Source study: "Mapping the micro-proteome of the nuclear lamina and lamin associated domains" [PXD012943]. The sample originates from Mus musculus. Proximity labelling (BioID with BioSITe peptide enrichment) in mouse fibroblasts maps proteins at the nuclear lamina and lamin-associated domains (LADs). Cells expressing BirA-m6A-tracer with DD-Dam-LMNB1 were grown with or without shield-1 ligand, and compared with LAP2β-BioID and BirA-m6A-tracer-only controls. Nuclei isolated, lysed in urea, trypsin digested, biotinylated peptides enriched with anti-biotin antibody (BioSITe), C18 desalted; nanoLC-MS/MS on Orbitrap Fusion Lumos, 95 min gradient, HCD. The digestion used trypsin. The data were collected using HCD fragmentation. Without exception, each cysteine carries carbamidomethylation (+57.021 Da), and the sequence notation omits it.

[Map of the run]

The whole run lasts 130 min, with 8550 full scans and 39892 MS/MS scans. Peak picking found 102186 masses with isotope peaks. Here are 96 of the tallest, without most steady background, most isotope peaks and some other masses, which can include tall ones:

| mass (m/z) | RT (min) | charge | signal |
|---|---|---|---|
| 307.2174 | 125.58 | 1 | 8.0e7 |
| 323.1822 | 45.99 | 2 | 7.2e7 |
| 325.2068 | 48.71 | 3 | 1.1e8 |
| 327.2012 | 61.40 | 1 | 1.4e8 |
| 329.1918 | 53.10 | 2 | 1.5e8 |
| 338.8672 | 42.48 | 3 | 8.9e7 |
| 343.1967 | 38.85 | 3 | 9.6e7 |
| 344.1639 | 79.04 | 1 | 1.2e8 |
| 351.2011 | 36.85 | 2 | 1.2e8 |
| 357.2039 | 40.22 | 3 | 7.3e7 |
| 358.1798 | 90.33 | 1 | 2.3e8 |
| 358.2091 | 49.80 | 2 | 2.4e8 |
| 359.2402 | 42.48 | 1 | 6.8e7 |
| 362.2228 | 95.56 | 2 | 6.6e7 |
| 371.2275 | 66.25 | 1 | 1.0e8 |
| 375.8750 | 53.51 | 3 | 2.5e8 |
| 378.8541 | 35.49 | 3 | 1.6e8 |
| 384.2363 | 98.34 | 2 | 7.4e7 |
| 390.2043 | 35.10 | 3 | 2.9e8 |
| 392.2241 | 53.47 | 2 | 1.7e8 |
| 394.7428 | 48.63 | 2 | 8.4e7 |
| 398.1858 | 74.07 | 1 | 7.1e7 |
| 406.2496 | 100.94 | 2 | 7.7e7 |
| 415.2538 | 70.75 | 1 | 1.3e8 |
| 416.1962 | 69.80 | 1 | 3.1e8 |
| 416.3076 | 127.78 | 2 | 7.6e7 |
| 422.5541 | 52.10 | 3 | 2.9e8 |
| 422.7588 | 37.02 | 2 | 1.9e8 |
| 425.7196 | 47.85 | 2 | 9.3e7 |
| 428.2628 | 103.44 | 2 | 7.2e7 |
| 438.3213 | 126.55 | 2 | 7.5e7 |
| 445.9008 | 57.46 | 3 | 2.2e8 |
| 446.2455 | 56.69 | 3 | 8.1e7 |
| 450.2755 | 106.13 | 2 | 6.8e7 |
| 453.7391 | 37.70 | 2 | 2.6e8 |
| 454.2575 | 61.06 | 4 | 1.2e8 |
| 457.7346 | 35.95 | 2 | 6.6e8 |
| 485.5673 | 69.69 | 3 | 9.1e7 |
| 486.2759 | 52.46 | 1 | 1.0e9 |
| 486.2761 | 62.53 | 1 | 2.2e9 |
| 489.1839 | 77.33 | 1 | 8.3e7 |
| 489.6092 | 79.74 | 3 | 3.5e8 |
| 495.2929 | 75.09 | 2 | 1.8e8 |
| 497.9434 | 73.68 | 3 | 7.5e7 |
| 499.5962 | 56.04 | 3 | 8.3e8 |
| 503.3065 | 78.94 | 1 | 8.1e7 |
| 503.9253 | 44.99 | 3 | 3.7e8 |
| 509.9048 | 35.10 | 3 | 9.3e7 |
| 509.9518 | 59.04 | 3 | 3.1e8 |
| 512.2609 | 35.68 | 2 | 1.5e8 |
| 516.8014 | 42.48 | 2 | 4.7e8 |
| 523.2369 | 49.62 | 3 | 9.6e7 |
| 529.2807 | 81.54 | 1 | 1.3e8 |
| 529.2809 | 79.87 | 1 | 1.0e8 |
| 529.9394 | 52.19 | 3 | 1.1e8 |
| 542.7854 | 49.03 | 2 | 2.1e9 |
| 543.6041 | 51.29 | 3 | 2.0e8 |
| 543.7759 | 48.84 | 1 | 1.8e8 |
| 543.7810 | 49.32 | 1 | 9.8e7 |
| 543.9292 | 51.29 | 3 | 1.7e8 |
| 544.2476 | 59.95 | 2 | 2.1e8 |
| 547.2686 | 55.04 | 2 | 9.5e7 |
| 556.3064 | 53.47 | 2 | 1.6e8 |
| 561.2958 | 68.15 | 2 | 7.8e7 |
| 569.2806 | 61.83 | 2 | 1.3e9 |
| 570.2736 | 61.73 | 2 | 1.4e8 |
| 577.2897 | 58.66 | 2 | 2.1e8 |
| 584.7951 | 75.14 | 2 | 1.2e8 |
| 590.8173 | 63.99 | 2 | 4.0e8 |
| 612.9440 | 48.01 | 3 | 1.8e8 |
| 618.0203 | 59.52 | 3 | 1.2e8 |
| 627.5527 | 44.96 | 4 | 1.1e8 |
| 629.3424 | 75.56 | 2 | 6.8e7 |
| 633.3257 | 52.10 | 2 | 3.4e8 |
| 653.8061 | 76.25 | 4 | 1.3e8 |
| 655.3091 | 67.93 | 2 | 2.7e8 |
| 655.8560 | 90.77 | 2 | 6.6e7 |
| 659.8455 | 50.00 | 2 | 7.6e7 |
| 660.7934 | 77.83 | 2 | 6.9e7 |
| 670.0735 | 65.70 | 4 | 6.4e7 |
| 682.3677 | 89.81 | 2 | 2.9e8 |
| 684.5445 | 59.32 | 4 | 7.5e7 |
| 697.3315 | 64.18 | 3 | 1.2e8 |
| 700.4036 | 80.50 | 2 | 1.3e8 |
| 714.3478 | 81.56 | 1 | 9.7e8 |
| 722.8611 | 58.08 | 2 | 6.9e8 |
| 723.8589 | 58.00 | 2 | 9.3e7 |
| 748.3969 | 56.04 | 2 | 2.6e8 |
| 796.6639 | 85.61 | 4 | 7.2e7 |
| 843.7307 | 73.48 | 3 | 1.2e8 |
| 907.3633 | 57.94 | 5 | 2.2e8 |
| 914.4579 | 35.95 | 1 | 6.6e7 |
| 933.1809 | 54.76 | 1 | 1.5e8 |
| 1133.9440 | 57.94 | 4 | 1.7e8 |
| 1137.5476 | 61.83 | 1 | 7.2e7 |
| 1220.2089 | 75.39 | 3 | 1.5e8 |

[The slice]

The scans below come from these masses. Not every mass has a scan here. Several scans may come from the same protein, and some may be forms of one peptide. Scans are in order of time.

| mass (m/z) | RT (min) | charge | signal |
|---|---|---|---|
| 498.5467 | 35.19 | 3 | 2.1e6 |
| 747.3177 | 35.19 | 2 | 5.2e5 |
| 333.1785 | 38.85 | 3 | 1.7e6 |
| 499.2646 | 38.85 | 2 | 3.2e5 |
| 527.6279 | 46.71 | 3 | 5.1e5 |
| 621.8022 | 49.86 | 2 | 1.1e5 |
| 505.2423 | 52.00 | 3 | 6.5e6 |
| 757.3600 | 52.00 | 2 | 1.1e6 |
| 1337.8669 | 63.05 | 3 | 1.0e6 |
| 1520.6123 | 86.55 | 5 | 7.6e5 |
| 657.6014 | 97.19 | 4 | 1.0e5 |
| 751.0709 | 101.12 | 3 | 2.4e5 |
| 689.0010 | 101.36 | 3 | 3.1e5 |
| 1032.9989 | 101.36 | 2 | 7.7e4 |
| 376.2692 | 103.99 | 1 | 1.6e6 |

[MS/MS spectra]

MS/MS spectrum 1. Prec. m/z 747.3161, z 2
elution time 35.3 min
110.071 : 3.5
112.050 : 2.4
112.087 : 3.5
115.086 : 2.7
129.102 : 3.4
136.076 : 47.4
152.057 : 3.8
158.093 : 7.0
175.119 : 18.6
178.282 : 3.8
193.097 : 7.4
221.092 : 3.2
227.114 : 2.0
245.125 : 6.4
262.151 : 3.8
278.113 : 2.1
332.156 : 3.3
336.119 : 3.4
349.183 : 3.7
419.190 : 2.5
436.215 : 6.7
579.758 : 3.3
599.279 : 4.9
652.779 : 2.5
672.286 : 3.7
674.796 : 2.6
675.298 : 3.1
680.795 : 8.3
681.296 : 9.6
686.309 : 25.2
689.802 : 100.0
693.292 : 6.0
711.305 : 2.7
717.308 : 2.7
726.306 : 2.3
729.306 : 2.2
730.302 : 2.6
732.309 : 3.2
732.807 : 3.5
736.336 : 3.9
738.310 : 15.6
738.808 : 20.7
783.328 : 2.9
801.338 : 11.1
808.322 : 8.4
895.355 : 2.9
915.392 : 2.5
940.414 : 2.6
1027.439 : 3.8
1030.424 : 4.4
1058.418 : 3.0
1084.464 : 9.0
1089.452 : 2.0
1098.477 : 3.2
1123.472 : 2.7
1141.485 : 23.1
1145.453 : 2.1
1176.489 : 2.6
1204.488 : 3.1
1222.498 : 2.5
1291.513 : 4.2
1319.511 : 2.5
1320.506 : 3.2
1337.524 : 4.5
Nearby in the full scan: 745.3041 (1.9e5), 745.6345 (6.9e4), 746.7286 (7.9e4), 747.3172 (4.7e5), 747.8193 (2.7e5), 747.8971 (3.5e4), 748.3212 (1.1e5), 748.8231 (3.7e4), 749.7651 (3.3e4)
Rank 1: DGYGGSRDSYSSSR
Chance of being right: 0.99
Assignments: 689.80 -> y13^2+ | 136.08 -> imm Y | 686.31 -> y6 | 1141.49 -> y11-NH3 | 738.81 -> precursor-NH3^2+ | 175.12 -> y1 | 738.31 -> precursor-H2O^2+ | 801.34 -> y7 | 681.30 -> y13-NH3^2+ | 1084.46 -> y10-NH3 | 808.32 -> b8 | 680.80 -> y13-H2O^2+ | 193.10 -> GY-CO internal | 158.09 -> y1-NH3 | 436.22 -> y4 | 245.13 -> y2-NH3 | 693.29 -> b7 | 599.28 -> y5 | 1030.42 -> a10 | 1291.51 -> a13 | 1027.44 -> y9-NH3 | 262.15 -> y2 | 349.18 -> y3 | 112.09 -> imm R-NH3 | 336.12 -> b3 | 579.76 -> y11^2+ | 332.16 -> y3-NH3 | 221.09 -> GY internal | 1320.51 -> b13 13C | 1058.42 -> b10 | 783.33 -> y7-H2O | 895.36 -> b9 | 940.41 -> y8-NH3 | 419.19 -> y4-NH3 | 652.78 -> y12-NH3^2+ | 1319.51 -> b13 | 278.11 -> GYG internal | 1145.45 -> b11

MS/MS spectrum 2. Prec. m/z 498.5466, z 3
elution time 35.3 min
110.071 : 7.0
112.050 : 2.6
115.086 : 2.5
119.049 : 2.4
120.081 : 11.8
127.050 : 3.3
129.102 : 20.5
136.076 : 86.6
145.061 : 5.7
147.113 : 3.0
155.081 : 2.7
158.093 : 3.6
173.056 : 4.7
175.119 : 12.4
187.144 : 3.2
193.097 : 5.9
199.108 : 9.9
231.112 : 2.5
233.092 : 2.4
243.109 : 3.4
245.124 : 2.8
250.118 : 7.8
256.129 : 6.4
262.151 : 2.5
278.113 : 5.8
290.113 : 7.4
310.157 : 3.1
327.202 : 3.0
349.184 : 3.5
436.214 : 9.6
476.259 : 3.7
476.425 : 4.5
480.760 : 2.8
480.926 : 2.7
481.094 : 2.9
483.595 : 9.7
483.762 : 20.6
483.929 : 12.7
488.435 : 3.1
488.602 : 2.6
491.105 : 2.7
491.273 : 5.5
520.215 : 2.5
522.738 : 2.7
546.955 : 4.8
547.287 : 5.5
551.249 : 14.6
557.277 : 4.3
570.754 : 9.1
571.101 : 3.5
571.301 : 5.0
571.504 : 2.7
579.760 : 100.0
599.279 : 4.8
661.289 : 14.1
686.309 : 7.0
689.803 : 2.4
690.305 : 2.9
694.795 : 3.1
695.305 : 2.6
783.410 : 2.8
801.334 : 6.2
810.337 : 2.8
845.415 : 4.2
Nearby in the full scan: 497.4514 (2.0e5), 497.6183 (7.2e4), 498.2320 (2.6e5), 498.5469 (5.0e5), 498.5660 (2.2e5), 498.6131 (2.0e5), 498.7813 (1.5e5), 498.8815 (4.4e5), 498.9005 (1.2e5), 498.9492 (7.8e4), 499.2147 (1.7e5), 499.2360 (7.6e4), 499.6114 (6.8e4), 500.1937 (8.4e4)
The same neutral mass as scan 1, in a different charge state and at about the same time. The peaks in common include scan 1's y2, y3, y4, y5, y6, y7, y11^2+ and y13^2+.
Rank 1: DGYGGSRDSYSSSR
Chance of being right: 0.99
Assignments: 579.76 -> y11^2+ | 136.08 -> imm Y | 551.25 -> y10^2+ | 661.29 -> y12^2+ | 175.12 -> y1 | 436.21 -> y4 | 570.75 -> y11-H2O^2+ | 686.31 -> y6 | 801.33 -> y7 | 278.11 -> GYG internal | 145.06 -> a2 | 599.28 -> y5 | 173.06 -> b2 | 158.09 -> y1-NH3 | 349.18 -> y3 | 690.31 -> y13^2+ 13C | 245.12 -> y2-NH3 | 522.74 -> y9^2+ | 262.15 -> y2 | 689.80 -> y13^2+

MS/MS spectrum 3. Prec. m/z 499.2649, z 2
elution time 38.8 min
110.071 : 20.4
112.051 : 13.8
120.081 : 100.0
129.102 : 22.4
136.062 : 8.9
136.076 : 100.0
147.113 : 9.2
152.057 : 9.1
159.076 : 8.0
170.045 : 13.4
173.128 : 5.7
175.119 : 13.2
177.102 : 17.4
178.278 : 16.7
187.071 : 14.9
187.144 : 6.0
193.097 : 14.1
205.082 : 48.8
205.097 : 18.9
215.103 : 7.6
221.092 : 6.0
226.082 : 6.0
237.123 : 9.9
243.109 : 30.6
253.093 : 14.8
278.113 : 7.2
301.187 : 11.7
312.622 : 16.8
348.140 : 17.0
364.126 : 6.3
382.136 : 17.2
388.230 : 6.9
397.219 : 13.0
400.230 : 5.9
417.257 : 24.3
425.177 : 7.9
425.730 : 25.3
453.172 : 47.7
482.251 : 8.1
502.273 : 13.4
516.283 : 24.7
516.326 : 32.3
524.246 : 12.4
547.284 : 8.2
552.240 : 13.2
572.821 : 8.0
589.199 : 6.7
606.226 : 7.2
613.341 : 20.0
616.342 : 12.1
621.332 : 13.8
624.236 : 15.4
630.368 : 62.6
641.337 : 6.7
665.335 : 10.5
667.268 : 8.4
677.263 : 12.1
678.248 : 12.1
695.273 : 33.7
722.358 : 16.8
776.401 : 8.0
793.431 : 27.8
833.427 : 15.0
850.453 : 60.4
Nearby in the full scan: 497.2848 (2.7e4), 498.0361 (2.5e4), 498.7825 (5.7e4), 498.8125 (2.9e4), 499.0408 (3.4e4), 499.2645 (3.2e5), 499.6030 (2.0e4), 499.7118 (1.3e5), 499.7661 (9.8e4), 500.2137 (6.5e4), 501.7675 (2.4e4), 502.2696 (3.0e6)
Rank 1: FGYNVNRK
Chance of being right: 0.99
Assignments: 120.08 -> imm F | 136.08 -> imm Y | 630.37 -> y5 | 850.45 -> y7 | 516.33 -> y4 | 793.43 -> y6 | 425.73 -> y7^2+ | 417.26 -> y3 | 129.10 -> y1-H2O | 613.34 -> y5-NH3 | 205.10 -> b2 | 177.10 -> a2 | 833.43 -> y7-NH3 | 193.10 -> GY-CO internal | 397.22 -> y6^2+ | 147.11 -> y1 | 776.40 -> y6-NH3 | 278.11 -> YN internal | 221.09 -> GY internal | 400.23 -> y3-NH3

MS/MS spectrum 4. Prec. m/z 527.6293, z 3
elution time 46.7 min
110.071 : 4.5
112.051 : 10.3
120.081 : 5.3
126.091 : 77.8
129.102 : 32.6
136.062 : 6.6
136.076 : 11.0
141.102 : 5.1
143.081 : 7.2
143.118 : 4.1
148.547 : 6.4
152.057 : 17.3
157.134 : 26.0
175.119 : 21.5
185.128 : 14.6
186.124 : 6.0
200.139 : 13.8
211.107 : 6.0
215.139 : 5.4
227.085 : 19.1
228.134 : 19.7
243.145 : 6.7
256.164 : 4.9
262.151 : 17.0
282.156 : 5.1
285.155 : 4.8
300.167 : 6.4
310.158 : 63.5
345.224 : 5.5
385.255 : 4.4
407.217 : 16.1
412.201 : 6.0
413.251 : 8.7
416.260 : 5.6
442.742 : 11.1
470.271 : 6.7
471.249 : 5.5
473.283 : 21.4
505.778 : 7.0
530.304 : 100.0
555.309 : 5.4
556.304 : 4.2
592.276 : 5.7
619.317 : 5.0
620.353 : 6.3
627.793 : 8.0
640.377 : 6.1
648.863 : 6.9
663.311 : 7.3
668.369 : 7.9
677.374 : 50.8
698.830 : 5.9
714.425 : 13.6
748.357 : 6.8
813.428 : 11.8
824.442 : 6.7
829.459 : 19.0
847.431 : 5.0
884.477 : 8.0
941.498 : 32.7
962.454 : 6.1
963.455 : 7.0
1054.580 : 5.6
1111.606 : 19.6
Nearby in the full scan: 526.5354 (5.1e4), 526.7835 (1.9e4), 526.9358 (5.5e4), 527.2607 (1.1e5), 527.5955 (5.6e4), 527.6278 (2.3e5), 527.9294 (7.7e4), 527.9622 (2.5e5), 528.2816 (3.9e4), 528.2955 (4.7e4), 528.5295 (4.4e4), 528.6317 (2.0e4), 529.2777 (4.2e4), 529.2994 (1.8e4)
Rank 1: RVEAALGACHLAKGK
Chance of being right: 0.90
Assignments: 941.50 -> y9 | 129.10 -> y1-H2O | 442.74 -> y8^2+ | 884.48 -> y8 | 640.38 -> b6 | 186.12 -> y2-H2O | 1054.58 -> y10 | 471.25 -> y9^2+ | 120.08 -> b2-NH3^2+ | 110.07 -> imm H | 385.26 -> y4-H2O

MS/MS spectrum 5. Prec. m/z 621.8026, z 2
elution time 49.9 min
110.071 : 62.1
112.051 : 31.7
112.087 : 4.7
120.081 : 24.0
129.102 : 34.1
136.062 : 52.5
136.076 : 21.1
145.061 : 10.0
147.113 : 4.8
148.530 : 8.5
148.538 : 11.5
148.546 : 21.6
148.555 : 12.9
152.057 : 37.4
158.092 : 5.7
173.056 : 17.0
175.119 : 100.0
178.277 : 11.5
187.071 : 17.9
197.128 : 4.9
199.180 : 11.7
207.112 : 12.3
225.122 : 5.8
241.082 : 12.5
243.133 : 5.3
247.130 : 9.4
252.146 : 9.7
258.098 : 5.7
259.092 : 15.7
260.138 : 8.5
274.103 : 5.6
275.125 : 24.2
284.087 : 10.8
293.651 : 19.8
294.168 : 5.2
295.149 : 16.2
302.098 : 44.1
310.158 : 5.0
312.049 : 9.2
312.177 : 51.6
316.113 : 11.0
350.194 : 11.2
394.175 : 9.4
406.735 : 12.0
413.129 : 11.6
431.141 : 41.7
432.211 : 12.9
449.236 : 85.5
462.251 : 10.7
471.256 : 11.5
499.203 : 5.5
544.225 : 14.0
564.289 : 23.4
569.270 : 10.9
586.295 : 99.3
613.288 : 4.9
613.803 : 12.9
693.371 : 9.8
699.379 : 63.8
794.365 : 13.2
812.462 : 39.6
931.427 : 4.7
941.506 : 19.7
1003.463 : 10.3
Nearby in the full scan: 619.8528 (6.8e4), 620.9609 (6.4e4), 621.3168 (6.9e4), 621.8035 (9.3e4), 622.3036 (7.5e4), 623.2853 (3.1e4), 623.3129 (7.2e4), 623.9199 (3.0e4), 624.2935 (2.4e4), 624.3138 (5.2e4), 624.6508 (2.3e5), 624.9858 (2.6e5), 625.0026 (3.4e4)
Rank 1: EDGELIEYFK
Chance of being right: 0.85
Assignments: 586.30 -> y4 | 699.38 -> y5 | 302.10 -> b3 | 431.14 -> b4 | 812.46 -> y6 | 129.10 -> y1-H2O | 120.08 -> imm F | 136.08 -> imm Y | 941.51 -> y7 | 544.23 -> b5 | 406.74 -> y6^2+ | 413.13 -> b4-H2O | 471.26 -> y7^2+ | 350.19 -> y5^2+ | 569.27 -> y4-NH3 | 284.09 -> b3-H2O | 462.25 -> y7-H2O^2+ | 274.10 -> a3 | 613.29 -> precursor-NH3^2+ | 147.11 -> y1 | 931.43 -> b8-H2O

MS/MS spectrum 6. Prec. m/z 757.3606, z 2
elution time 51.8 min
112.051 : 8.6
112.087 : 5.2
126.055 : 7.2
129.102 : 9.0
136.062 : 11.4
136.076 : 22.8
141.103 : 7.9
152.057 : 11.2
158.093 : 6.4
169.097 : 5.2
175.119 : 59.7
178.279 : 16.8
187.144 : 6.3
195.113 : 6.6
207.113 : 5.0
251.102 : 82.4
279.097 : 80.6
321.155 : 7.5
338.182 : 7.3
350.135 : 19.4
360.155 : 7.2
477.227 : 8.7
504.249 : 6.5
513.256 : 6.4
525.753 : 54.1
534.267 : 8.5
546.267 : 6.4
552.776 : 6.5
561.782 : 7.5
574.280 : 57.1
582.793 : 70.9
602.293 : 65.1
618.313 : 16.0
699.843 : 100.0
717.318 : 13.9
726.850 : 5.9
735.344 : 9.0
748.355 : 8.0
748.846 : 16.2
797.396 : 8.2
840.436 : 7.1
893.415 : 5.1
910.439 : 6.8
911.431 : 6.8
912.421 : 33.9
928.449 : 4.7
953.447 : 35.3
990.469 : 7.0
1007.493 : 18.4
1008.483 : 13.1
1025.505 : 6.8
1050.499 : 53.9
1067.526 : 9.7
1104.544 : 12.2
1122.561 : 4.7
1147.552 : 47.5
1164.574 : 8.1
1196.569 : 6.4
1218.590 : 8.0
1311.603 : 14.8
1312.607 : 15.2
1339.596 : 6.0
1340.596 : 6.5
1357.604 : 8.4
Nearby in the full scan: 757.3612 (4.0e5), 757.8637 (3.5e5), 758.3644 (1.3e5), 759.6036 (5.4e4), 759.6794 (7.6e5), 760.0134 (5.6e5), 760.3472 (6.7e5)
Rank 1: DYAPPPRDYTYR
Chance of being right: 0.99
Assignments: 699.84 -> y11^2+ | 251.10 -> a2 | 279.10 -> b2 | 582.79 -> y9^2+ | 602.29 -> y4 | 175.12 -> y1 | 574.28 -> y9-NH3^2+ | 525.75 -> y8-NH3^2+ | 1050.50 -> y8-NH3 | 1147.55 -> y9-NH3 | 953.45 -> y7-NH3 | 912.42 -> b8 | 136.08 -> imm Y | 350.14 -> b3 | 748.85 -> precursor-NH3^2+ | 618.31 -> y10^2+ | 1312.61 -> a11 13C | 1311.60 -> a11 | 717.32 -> y5 | 1067.53 -> y8 | 477.23 -> y7-NH3^2+ | 534.27 -> y8^2+ | 797.40 -> b7 | 1164.57 -> y9 | 1218.59 -> y10-NH3 | 748.36 -> precursor-H2O^2+ | 141.10 -> AP-CO internal | 321.16 -> y2-NH3 | 338.18 -> y2 | 195.11 -> PP internal | 1340.60 -> b11 13C | 158.09 -> y1-NH3 | 1339.60 -> b11 | 112.09 -> imm R-NH3 | 169.10 -> AP internal

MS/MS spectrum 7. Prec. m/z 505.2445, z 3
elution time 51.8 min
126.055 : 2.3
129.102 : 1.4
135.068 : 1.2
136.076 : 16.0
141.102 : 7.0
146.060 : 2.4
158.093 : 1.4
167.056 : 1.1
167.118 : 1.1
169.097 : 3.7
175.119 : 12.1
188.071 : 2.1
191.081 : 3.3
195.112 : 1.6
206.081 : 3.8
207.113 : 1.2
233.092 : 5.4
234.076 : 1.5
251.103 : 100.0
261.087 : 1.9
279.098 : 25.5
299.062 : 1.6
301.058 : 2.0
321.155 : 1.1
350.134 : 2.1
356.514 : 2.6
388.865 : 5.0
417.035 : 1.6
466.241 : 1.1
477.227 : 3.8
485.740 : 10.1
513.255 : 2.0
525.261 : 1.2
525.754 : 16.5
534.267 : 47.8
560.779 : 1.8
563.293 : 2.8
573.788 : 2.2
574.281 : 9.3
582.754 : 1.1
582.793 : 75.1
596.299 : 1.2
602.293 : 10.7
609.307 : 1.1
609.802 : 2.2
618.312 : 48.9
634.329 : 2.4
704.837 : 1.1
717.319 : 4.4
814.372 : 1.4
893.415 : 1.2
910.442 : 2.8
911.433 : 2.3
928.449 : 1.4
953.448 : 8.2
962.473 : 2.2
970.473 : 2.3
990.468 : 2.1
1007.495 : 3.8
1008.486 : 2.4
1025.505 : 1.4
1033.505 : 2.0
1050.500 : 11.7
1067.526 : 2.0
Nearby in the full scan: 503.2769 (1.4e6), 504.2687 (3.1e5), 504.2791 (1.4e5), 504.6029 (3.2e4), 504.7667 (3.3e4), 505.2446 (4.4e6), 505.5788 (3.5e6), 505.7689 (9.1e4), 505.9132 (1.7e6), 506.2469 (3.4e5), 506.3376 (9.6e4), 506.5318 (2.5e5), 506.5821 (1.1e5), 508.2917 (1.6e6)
The same neutral mass as scan 6, at another charge and at about the same time. Shared peaks include that scan's b3, y1, y4, y5, y8, y8^2+, y9^2+ and y10^2+.
Rank 1: DYAPPPRDYTYR
Chance of being right: 0.90
Assignments: 251.10 -> a2 | 582.79 -> y9^2+ | 618.31 -> y10^2+ | 534.27 -> y8^2+ | 279.10 -> b2 | 525.75 -> y8-NH3^2+ | 136.08 -> imm Y | 175.12 -> y1 | 1050.50 -> y8-NH3 | 602.29 -> y4 | 485.74 -> y7^2+ | 574.28 -> y9-NH3^2+ | 953.45 -> y7-NH3 | 141.10 -> AP-CO internal | 388.87 -> y9^3+ | 717.32 -> y5 | 477.23 -> y7-NH3^2+ | 169.10 -> AP internal | 563.29 -> PPPRD internal | 970.47 -> y7 | 573.79 -> y9-H2O^2+ | 609.80 -> y10-NH3^2+ | 350.13 -> b3 | 1067.53 -> y8 | 261.09 -> b2-H2O | 195.11 -> PP internal | 158.09 -> y1-NH3 | 525.26 -> y8-H2O^2+ | 167.12 -> PP-CO internal | 321.16 -> y2-NH3 | 466.24 -> PPRD internal | 609.31 -> y10-H2O^2+

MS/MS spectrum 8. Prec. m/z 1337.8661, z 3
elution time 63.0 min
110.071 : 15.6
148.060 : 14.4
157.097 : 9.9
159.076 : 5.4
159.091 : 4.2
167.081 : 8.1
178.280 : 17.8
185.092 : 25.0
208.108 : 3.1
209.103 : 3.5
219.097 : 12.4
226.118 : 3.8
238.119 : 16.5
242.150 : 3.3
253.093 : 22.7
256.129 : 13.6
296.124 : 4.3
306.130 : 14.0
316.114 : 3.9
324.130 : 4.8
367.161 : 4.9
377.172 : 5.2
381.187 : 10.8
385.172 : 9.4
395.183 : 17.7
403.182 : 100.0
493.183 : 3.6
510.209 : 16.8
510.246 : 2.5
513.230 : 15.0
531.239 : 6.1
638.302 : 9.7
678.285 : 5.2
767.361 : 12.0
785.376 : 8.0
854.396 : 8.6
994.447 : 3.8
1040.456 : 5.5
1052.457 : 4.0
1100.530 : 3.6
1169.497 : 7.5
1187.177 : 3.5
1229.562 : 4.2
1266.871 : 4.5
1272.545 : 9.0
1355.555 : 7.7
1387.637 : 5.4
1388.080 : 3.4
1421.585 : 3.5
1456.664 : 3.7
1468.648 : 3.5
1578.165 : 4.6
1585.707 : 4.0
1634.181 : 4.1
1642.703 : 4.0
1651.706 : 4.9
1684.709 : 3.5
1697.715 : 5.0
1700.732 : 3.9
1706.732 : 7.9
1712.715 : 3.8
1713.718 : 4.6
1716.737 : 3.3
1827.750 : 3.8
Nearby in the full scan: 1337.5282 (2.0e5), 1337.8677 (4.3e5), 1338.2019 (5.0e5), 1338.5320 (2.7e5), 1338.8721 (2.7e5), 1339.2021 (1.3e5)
Rank 1: none found

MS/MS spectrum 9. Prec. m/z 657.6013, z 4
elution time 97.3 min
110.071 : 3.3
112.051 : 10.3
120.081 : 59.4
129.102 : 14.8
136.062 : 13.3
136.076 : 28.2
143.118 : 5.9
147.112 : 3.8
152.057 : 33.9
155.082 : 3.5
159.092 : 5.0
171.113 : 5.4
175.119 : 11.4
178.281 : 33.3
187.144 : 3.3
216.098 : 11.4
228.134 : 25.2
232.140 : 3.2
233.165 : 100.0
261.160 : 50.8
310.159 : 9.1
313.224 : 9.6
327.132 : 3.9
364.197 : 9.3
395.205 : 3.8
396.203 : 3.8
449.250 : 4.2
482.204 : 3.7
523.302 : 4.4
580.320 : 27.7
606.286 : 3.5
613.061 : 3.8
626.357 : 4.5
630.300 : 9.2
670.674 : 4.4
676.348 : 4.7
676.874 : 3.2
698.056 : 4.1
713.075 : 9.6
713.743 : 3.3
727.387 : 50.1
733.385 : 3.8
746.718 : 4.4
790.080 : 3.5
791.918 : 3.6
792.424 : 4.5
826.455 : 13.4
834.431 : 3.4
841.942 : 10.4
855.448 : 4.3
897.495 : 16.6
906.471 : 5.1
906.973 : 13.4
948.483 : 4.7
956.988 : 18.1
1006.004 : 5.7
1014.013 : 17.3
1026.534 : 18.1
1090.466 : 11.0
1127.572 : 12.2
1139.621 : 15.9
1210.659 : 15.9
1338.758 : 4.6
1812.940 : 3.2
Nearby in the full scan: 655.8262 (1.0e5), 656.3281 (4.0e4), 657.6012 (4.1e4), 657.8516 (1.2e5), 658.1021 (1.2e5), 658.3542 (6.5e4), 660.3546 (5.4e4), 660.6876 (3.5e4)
Rank 1: LFIGGLNTETNEKALEAVFGKYGR
Chance of being right: 0.99
Assignments: 233.17 -> a2 | 120.08 -> imm F | 261.16 -> b2 | 727.39 -> y6 | 136.08 -> imm Y | 580.32 -> y5 | 228.13 -> LN internal | 956.99 -> y17^2+ | 1026.53 -> y9 | 1014.01 -> y18^2+ | 897.50 -> y8 | 1210.66 -> y11 | 1139.62 -> y10 | 826.46 -> y7 | 1127.57 -> y21^2+ | 175.12 -> y1 | 216.10 -> NT internal | 841.94 -> y15^2+ | 313.22 -> KAL internal | 364.20 -> y6^2+ | 143.12 -> IG-CO internal | 171.11 -> IG internal | 906.47 -> y16^2+ | 676.35 -> y18^3+ | 948.48 -> y17-NH3^2+ | 1338.76 -> y12 | 792.42 -> b15-H2O^2+ | 523.30 -> y4 | 449.25 -> y8^2+ | 395.21 -> y3 | 232.14 -> y2

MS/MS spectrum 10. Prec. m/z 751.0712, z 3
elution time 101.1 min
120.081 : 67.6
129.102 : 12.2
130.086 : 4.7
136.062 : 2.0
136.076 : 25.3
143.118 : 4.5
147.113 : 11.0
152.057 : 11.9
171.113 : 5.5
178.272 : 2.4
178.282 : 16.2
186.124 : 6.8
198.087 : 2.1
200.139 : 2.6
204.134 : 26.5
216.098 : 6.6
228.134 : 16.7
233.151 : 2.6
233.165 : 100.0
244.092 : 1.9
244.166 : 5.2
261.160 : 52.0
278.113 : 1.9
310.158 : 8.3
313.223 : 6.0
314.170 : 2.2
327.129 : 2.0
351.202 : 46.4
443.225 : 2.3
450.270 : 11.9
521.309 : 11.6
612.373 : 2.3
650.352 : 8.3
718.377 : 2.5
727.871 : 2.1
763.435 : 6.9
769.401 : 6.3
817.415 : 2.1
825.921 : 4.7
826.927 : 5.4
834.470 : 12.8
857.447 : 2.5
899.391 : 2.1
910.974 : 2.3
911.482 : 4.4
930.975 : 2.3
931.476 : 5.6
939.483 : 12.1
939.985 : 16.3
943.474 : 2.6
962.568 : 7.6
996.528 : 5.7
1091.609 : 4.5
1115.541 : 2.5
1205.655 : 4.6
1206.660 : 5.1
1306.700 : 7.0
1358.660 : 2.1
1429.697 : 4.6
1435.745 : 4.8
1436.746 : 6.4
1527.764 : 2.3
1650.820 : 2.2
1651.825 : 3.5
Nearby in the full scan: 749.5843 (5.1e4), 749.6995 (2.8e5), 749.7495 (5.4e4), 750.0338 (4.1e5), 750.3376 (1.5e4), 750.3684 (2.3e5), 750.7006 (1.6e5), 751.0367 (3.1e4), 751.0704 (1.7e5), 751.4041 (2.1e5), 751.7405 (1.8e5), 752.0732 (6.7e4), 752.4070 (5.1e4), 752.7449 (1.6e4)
Against scan 9, the neutral mass is about 376.18 Da lighter. The peaks in common include scan 9's b2. Moved by the same mass: scan 9's y4 to 147.11 (y1 here), y5 to 204.13 (y2 here), y6 to 351.20 (y3 here), y7 to 450.27 (y4 here), y8 to 521.31 (y5 here).
Rank 1: LFIGGLNTETNEKALEAVFGK
Chance of being right: 0.99
Assignments: 233.17 -> a2 | 120.08 -> imm F | 261.16 -> b2 | 351.20 -> y3 | 204.13 -> y2 | 228.13 -> LN internal | 939.99 -> y18^2+ 13C | 834.47 -> y8 | 129.10 -> y1-H2O | 939.48 -> y18^2+ | 450.27 -> y4 | 521.31 -> y5 | 147.11 -> y1 | 650.35 -> y6 | 962.57 -> y9 | 1306.70 -> y12 | 763.44 -> y7 | 186.12 -> y2-H2O | 216.10 -> NT internal | 1436.75 -> y13 13C | 313.22 -> KAL internal | 171.11 -> IG internal | 1206.66 -> y11 13C | 1435.75 -> y13 | 130.09 -> y1-NH3 | 825.92 -> y15^2+ | 1205.66 -> y11 | 1091.61 -> y10 | 143.12 -> IG-CO internal | 911.48 -> y17^2+ 13C | 1651.83 -> y15 13C | 200.14 -> KA internal | 857.45 -> b16-NH3^2+ | 718.38 -> y13^2+ | 930.98 -> y18-NH3^2+ | 910.97 -> y17^2+ | 443.23 -> NEKA internal | 314.17 -> ALE internal | 1650.82 -> y15 | 198.09 -> NT-H2O internal | 817.42 -> y15-NH3^2+ | 244.09 -> NE internal

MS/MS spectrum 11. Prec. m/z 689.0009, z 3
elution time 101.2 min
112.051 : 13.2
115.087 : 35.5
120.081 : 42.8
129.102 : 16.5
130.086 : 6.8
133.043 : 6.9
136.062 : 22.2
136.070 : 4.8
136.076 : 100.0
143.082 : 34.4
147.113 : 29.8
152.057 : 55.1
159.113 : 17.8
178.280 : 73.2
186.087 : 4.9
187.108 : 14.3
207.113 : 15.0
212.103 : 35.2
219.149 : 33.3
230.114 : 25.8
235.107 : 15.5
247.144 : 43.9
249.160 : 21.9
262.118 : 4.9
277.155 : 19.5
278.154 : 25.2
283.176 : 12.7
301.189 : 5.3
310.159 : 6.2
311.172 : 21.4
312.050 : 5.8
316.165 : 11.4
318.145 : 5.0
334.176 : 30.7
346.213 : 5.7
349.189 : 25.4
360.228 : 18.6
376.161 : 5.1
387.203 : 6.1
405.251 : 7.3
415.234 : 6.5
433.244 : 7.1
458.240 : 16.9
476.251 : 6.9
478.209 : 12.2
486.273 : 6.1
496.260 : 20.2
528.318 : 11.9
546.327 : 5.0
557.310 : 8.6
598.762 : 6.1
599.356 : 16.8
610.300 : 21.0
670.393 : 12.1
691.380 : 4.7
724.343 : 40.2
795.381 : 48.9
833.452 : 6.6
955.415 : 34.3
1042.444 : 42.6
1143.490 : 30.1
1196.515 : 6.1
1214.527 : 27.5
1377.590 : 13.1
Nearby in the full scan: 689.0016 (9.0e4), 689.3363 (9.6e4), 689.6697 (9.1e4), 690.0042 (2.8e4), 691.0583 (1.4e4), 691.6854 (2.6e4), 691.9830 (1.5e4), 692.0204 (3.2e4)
Rank 1: AASVFVLYATSCANNFAMK
Chance of being right: 0.99
Assignments: 136.08 -> imm Y | 795.38 -> y7 | 247.14 -> VF internal | 120.08 -> imm F | 1042.44 -> y9 | 724.34 -> y6 | 115.09 -> a2 | 212.10 -> b3-H2O | 143.08 -> b2 | 955.42 -> y8 | 219.15 -> VF-CO internal | 334.18 -> SVF internal | 1143.49 -> y10 | 147.11 -> y1 | 1214.53 -> y11 | 230.11 -> b3 | 349.19 -> y3 | 278.15 -> y2 | 249.16 -> LY-CO internal | 311.17 -> b4-H2O | 610.30 -> y5 | 496.26 -> y4 | 277.16 -> LY internal | 360.23 -> FVL internal | 159.11 -> SV-CO internal | 458.24 -> b5-H2O | 129.10 -> y1-H2O | 235.11 -> YA internal | 207.11 -> YA-CO internal | 187.11 -> SV internal | 1377.59 -> y12 | 478.21 -> y8^2+ | 670.39 -> b7-H2O | 316.17 -> SVF-H2O internal | 557.31 -> b6-H2O | 433.24 -> SVFV internal | 133.04 -> imm C(cam) | 476.25 -> b5 | 130.09 -> y1-NH3 | 833.45 -> b8-H2O | 1196.52 -> y11-H2O | 598.76 -> y11-H2O^2+ | 346.21 -> VFV internal | 376.16 -> NNF internal | 262.12 -> NF internal | 186.09 -> AN internal

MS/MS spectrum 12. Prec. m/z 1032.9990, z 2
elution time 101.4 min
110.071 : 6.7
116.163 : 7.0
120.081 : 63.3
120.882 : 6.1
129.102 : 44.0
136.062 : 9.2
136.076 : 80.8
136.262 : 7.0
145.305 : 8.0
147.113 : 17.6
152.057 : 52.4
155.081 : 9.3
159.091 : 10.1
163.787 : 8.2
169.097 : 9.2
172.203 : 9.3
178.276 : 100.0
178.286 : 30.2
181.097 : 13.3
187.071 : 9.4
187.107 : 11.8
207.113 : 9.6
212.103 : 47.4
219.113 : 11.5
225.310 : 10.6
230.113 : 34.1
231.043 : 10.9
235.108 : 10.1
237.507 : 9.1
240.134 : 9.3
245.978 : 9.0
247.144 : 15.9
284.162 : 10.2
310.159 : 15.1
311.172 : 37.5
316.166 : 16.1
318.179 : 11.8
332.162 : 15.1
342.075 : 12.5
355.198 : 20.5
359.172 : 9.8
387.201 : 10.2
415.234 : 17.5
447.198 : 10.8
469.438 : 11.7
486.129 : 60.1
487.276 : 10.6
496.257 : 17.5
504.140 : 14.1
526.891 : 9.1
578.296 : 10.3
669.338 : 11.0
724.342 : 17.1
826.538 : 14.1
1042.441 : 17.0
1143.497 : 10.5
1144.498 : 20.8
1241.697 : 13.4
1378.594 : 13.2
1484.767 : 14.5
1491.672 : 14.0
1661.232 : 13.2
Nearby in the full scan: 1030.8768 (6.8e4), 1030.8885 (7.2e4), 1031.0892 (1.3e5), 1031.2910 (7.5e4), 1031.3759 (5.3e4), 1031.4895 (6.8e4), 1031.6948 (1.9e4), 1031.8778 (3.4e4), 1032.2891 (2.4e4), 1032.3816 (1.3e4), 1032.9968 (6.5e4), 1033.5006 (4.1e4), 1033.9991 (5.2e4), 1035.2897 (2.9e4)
Same neutral mass as scan 11, at another charge and at about the same time. Shared peaks include that scan's b3, y1, y4, y6, y9 and y10.
Rank 1: AASVFVLYATSCANNFAMK
Chance of being right: 0.90
Assignments: 136.08 -> imm Y | 120.08 -> imm F | 212.10 -> b3-H2O | 129.10 -> y1-H2O | 311.17 -> b4-H2O | 230.11 -> b3 | 147.11 -> y1 | 496.26 -> y4 | 724.34 -> y6 | 1042.44 -> y9 | 332.16 -> y3-NH3 | 447.20 -> ANNF internal | 1143.50 -> y10

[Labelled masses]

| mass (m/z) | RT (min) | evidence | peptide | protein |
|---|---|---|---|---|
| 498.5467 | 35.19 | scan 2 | DGYGGSRDSYSSSR | Rbmxl1 (or a close relative) |
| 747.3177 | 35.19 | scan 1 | DGYGGSRDSYSSSR | Rbmxl1 (or a close relative) |
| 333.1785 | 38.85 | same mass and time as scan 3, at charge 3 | FGYNVNRK | Nop16 |
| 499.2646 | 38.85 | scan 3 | FGYNVNRK | Nop16 |
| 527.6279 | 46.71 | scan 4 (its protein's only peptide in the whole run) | RVEAALGACHLAKGK | Plcb2 (rests on one peptide) |
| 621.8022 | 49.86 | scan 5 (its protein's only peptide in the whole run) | EDGELIEYFK | Eif2b1 (rests on one peptide) |
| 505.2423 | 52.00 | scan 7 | DYAPPPRDYTYR | Rbmxl1 (or a close relative) |
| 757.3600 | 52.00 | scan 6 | DYAPPPRDYTYR | Rbmxl1 (or a close relative) |
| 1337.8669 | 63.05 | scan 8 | unlabelled | - |
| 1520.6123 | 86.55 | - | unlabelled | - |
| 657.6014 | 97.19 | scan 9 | LFIGGLNTETNEKALEAVFGKYGR | Rbmxl1 (or a close relative) |
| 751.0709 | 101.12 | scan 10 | LFIGGLNTETNEKALEAVFGK | Rbmxl1 (or a close relative) |
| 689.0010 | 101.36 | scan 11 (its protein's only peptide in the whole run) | AASVFVLYATSCANNFAMK | Pole3 (rests on one peptide) |
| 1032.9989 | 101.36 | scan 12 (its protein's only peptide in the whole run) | AASVFVLYATSCANNFAMK | Pole3 (rests on one peptide) |
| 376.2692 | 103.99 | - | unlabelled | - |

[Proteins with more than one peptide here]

- Scans 1, 2, 6, 7, 9 and 10: 4 peptides of RNA binding motif protein, X-linked-like-1 (Rbmxl1, Q91VM5). These scans cover residues 10-33, 230-241 and 315-328 of its 388 residues. Each could also come from a close relative.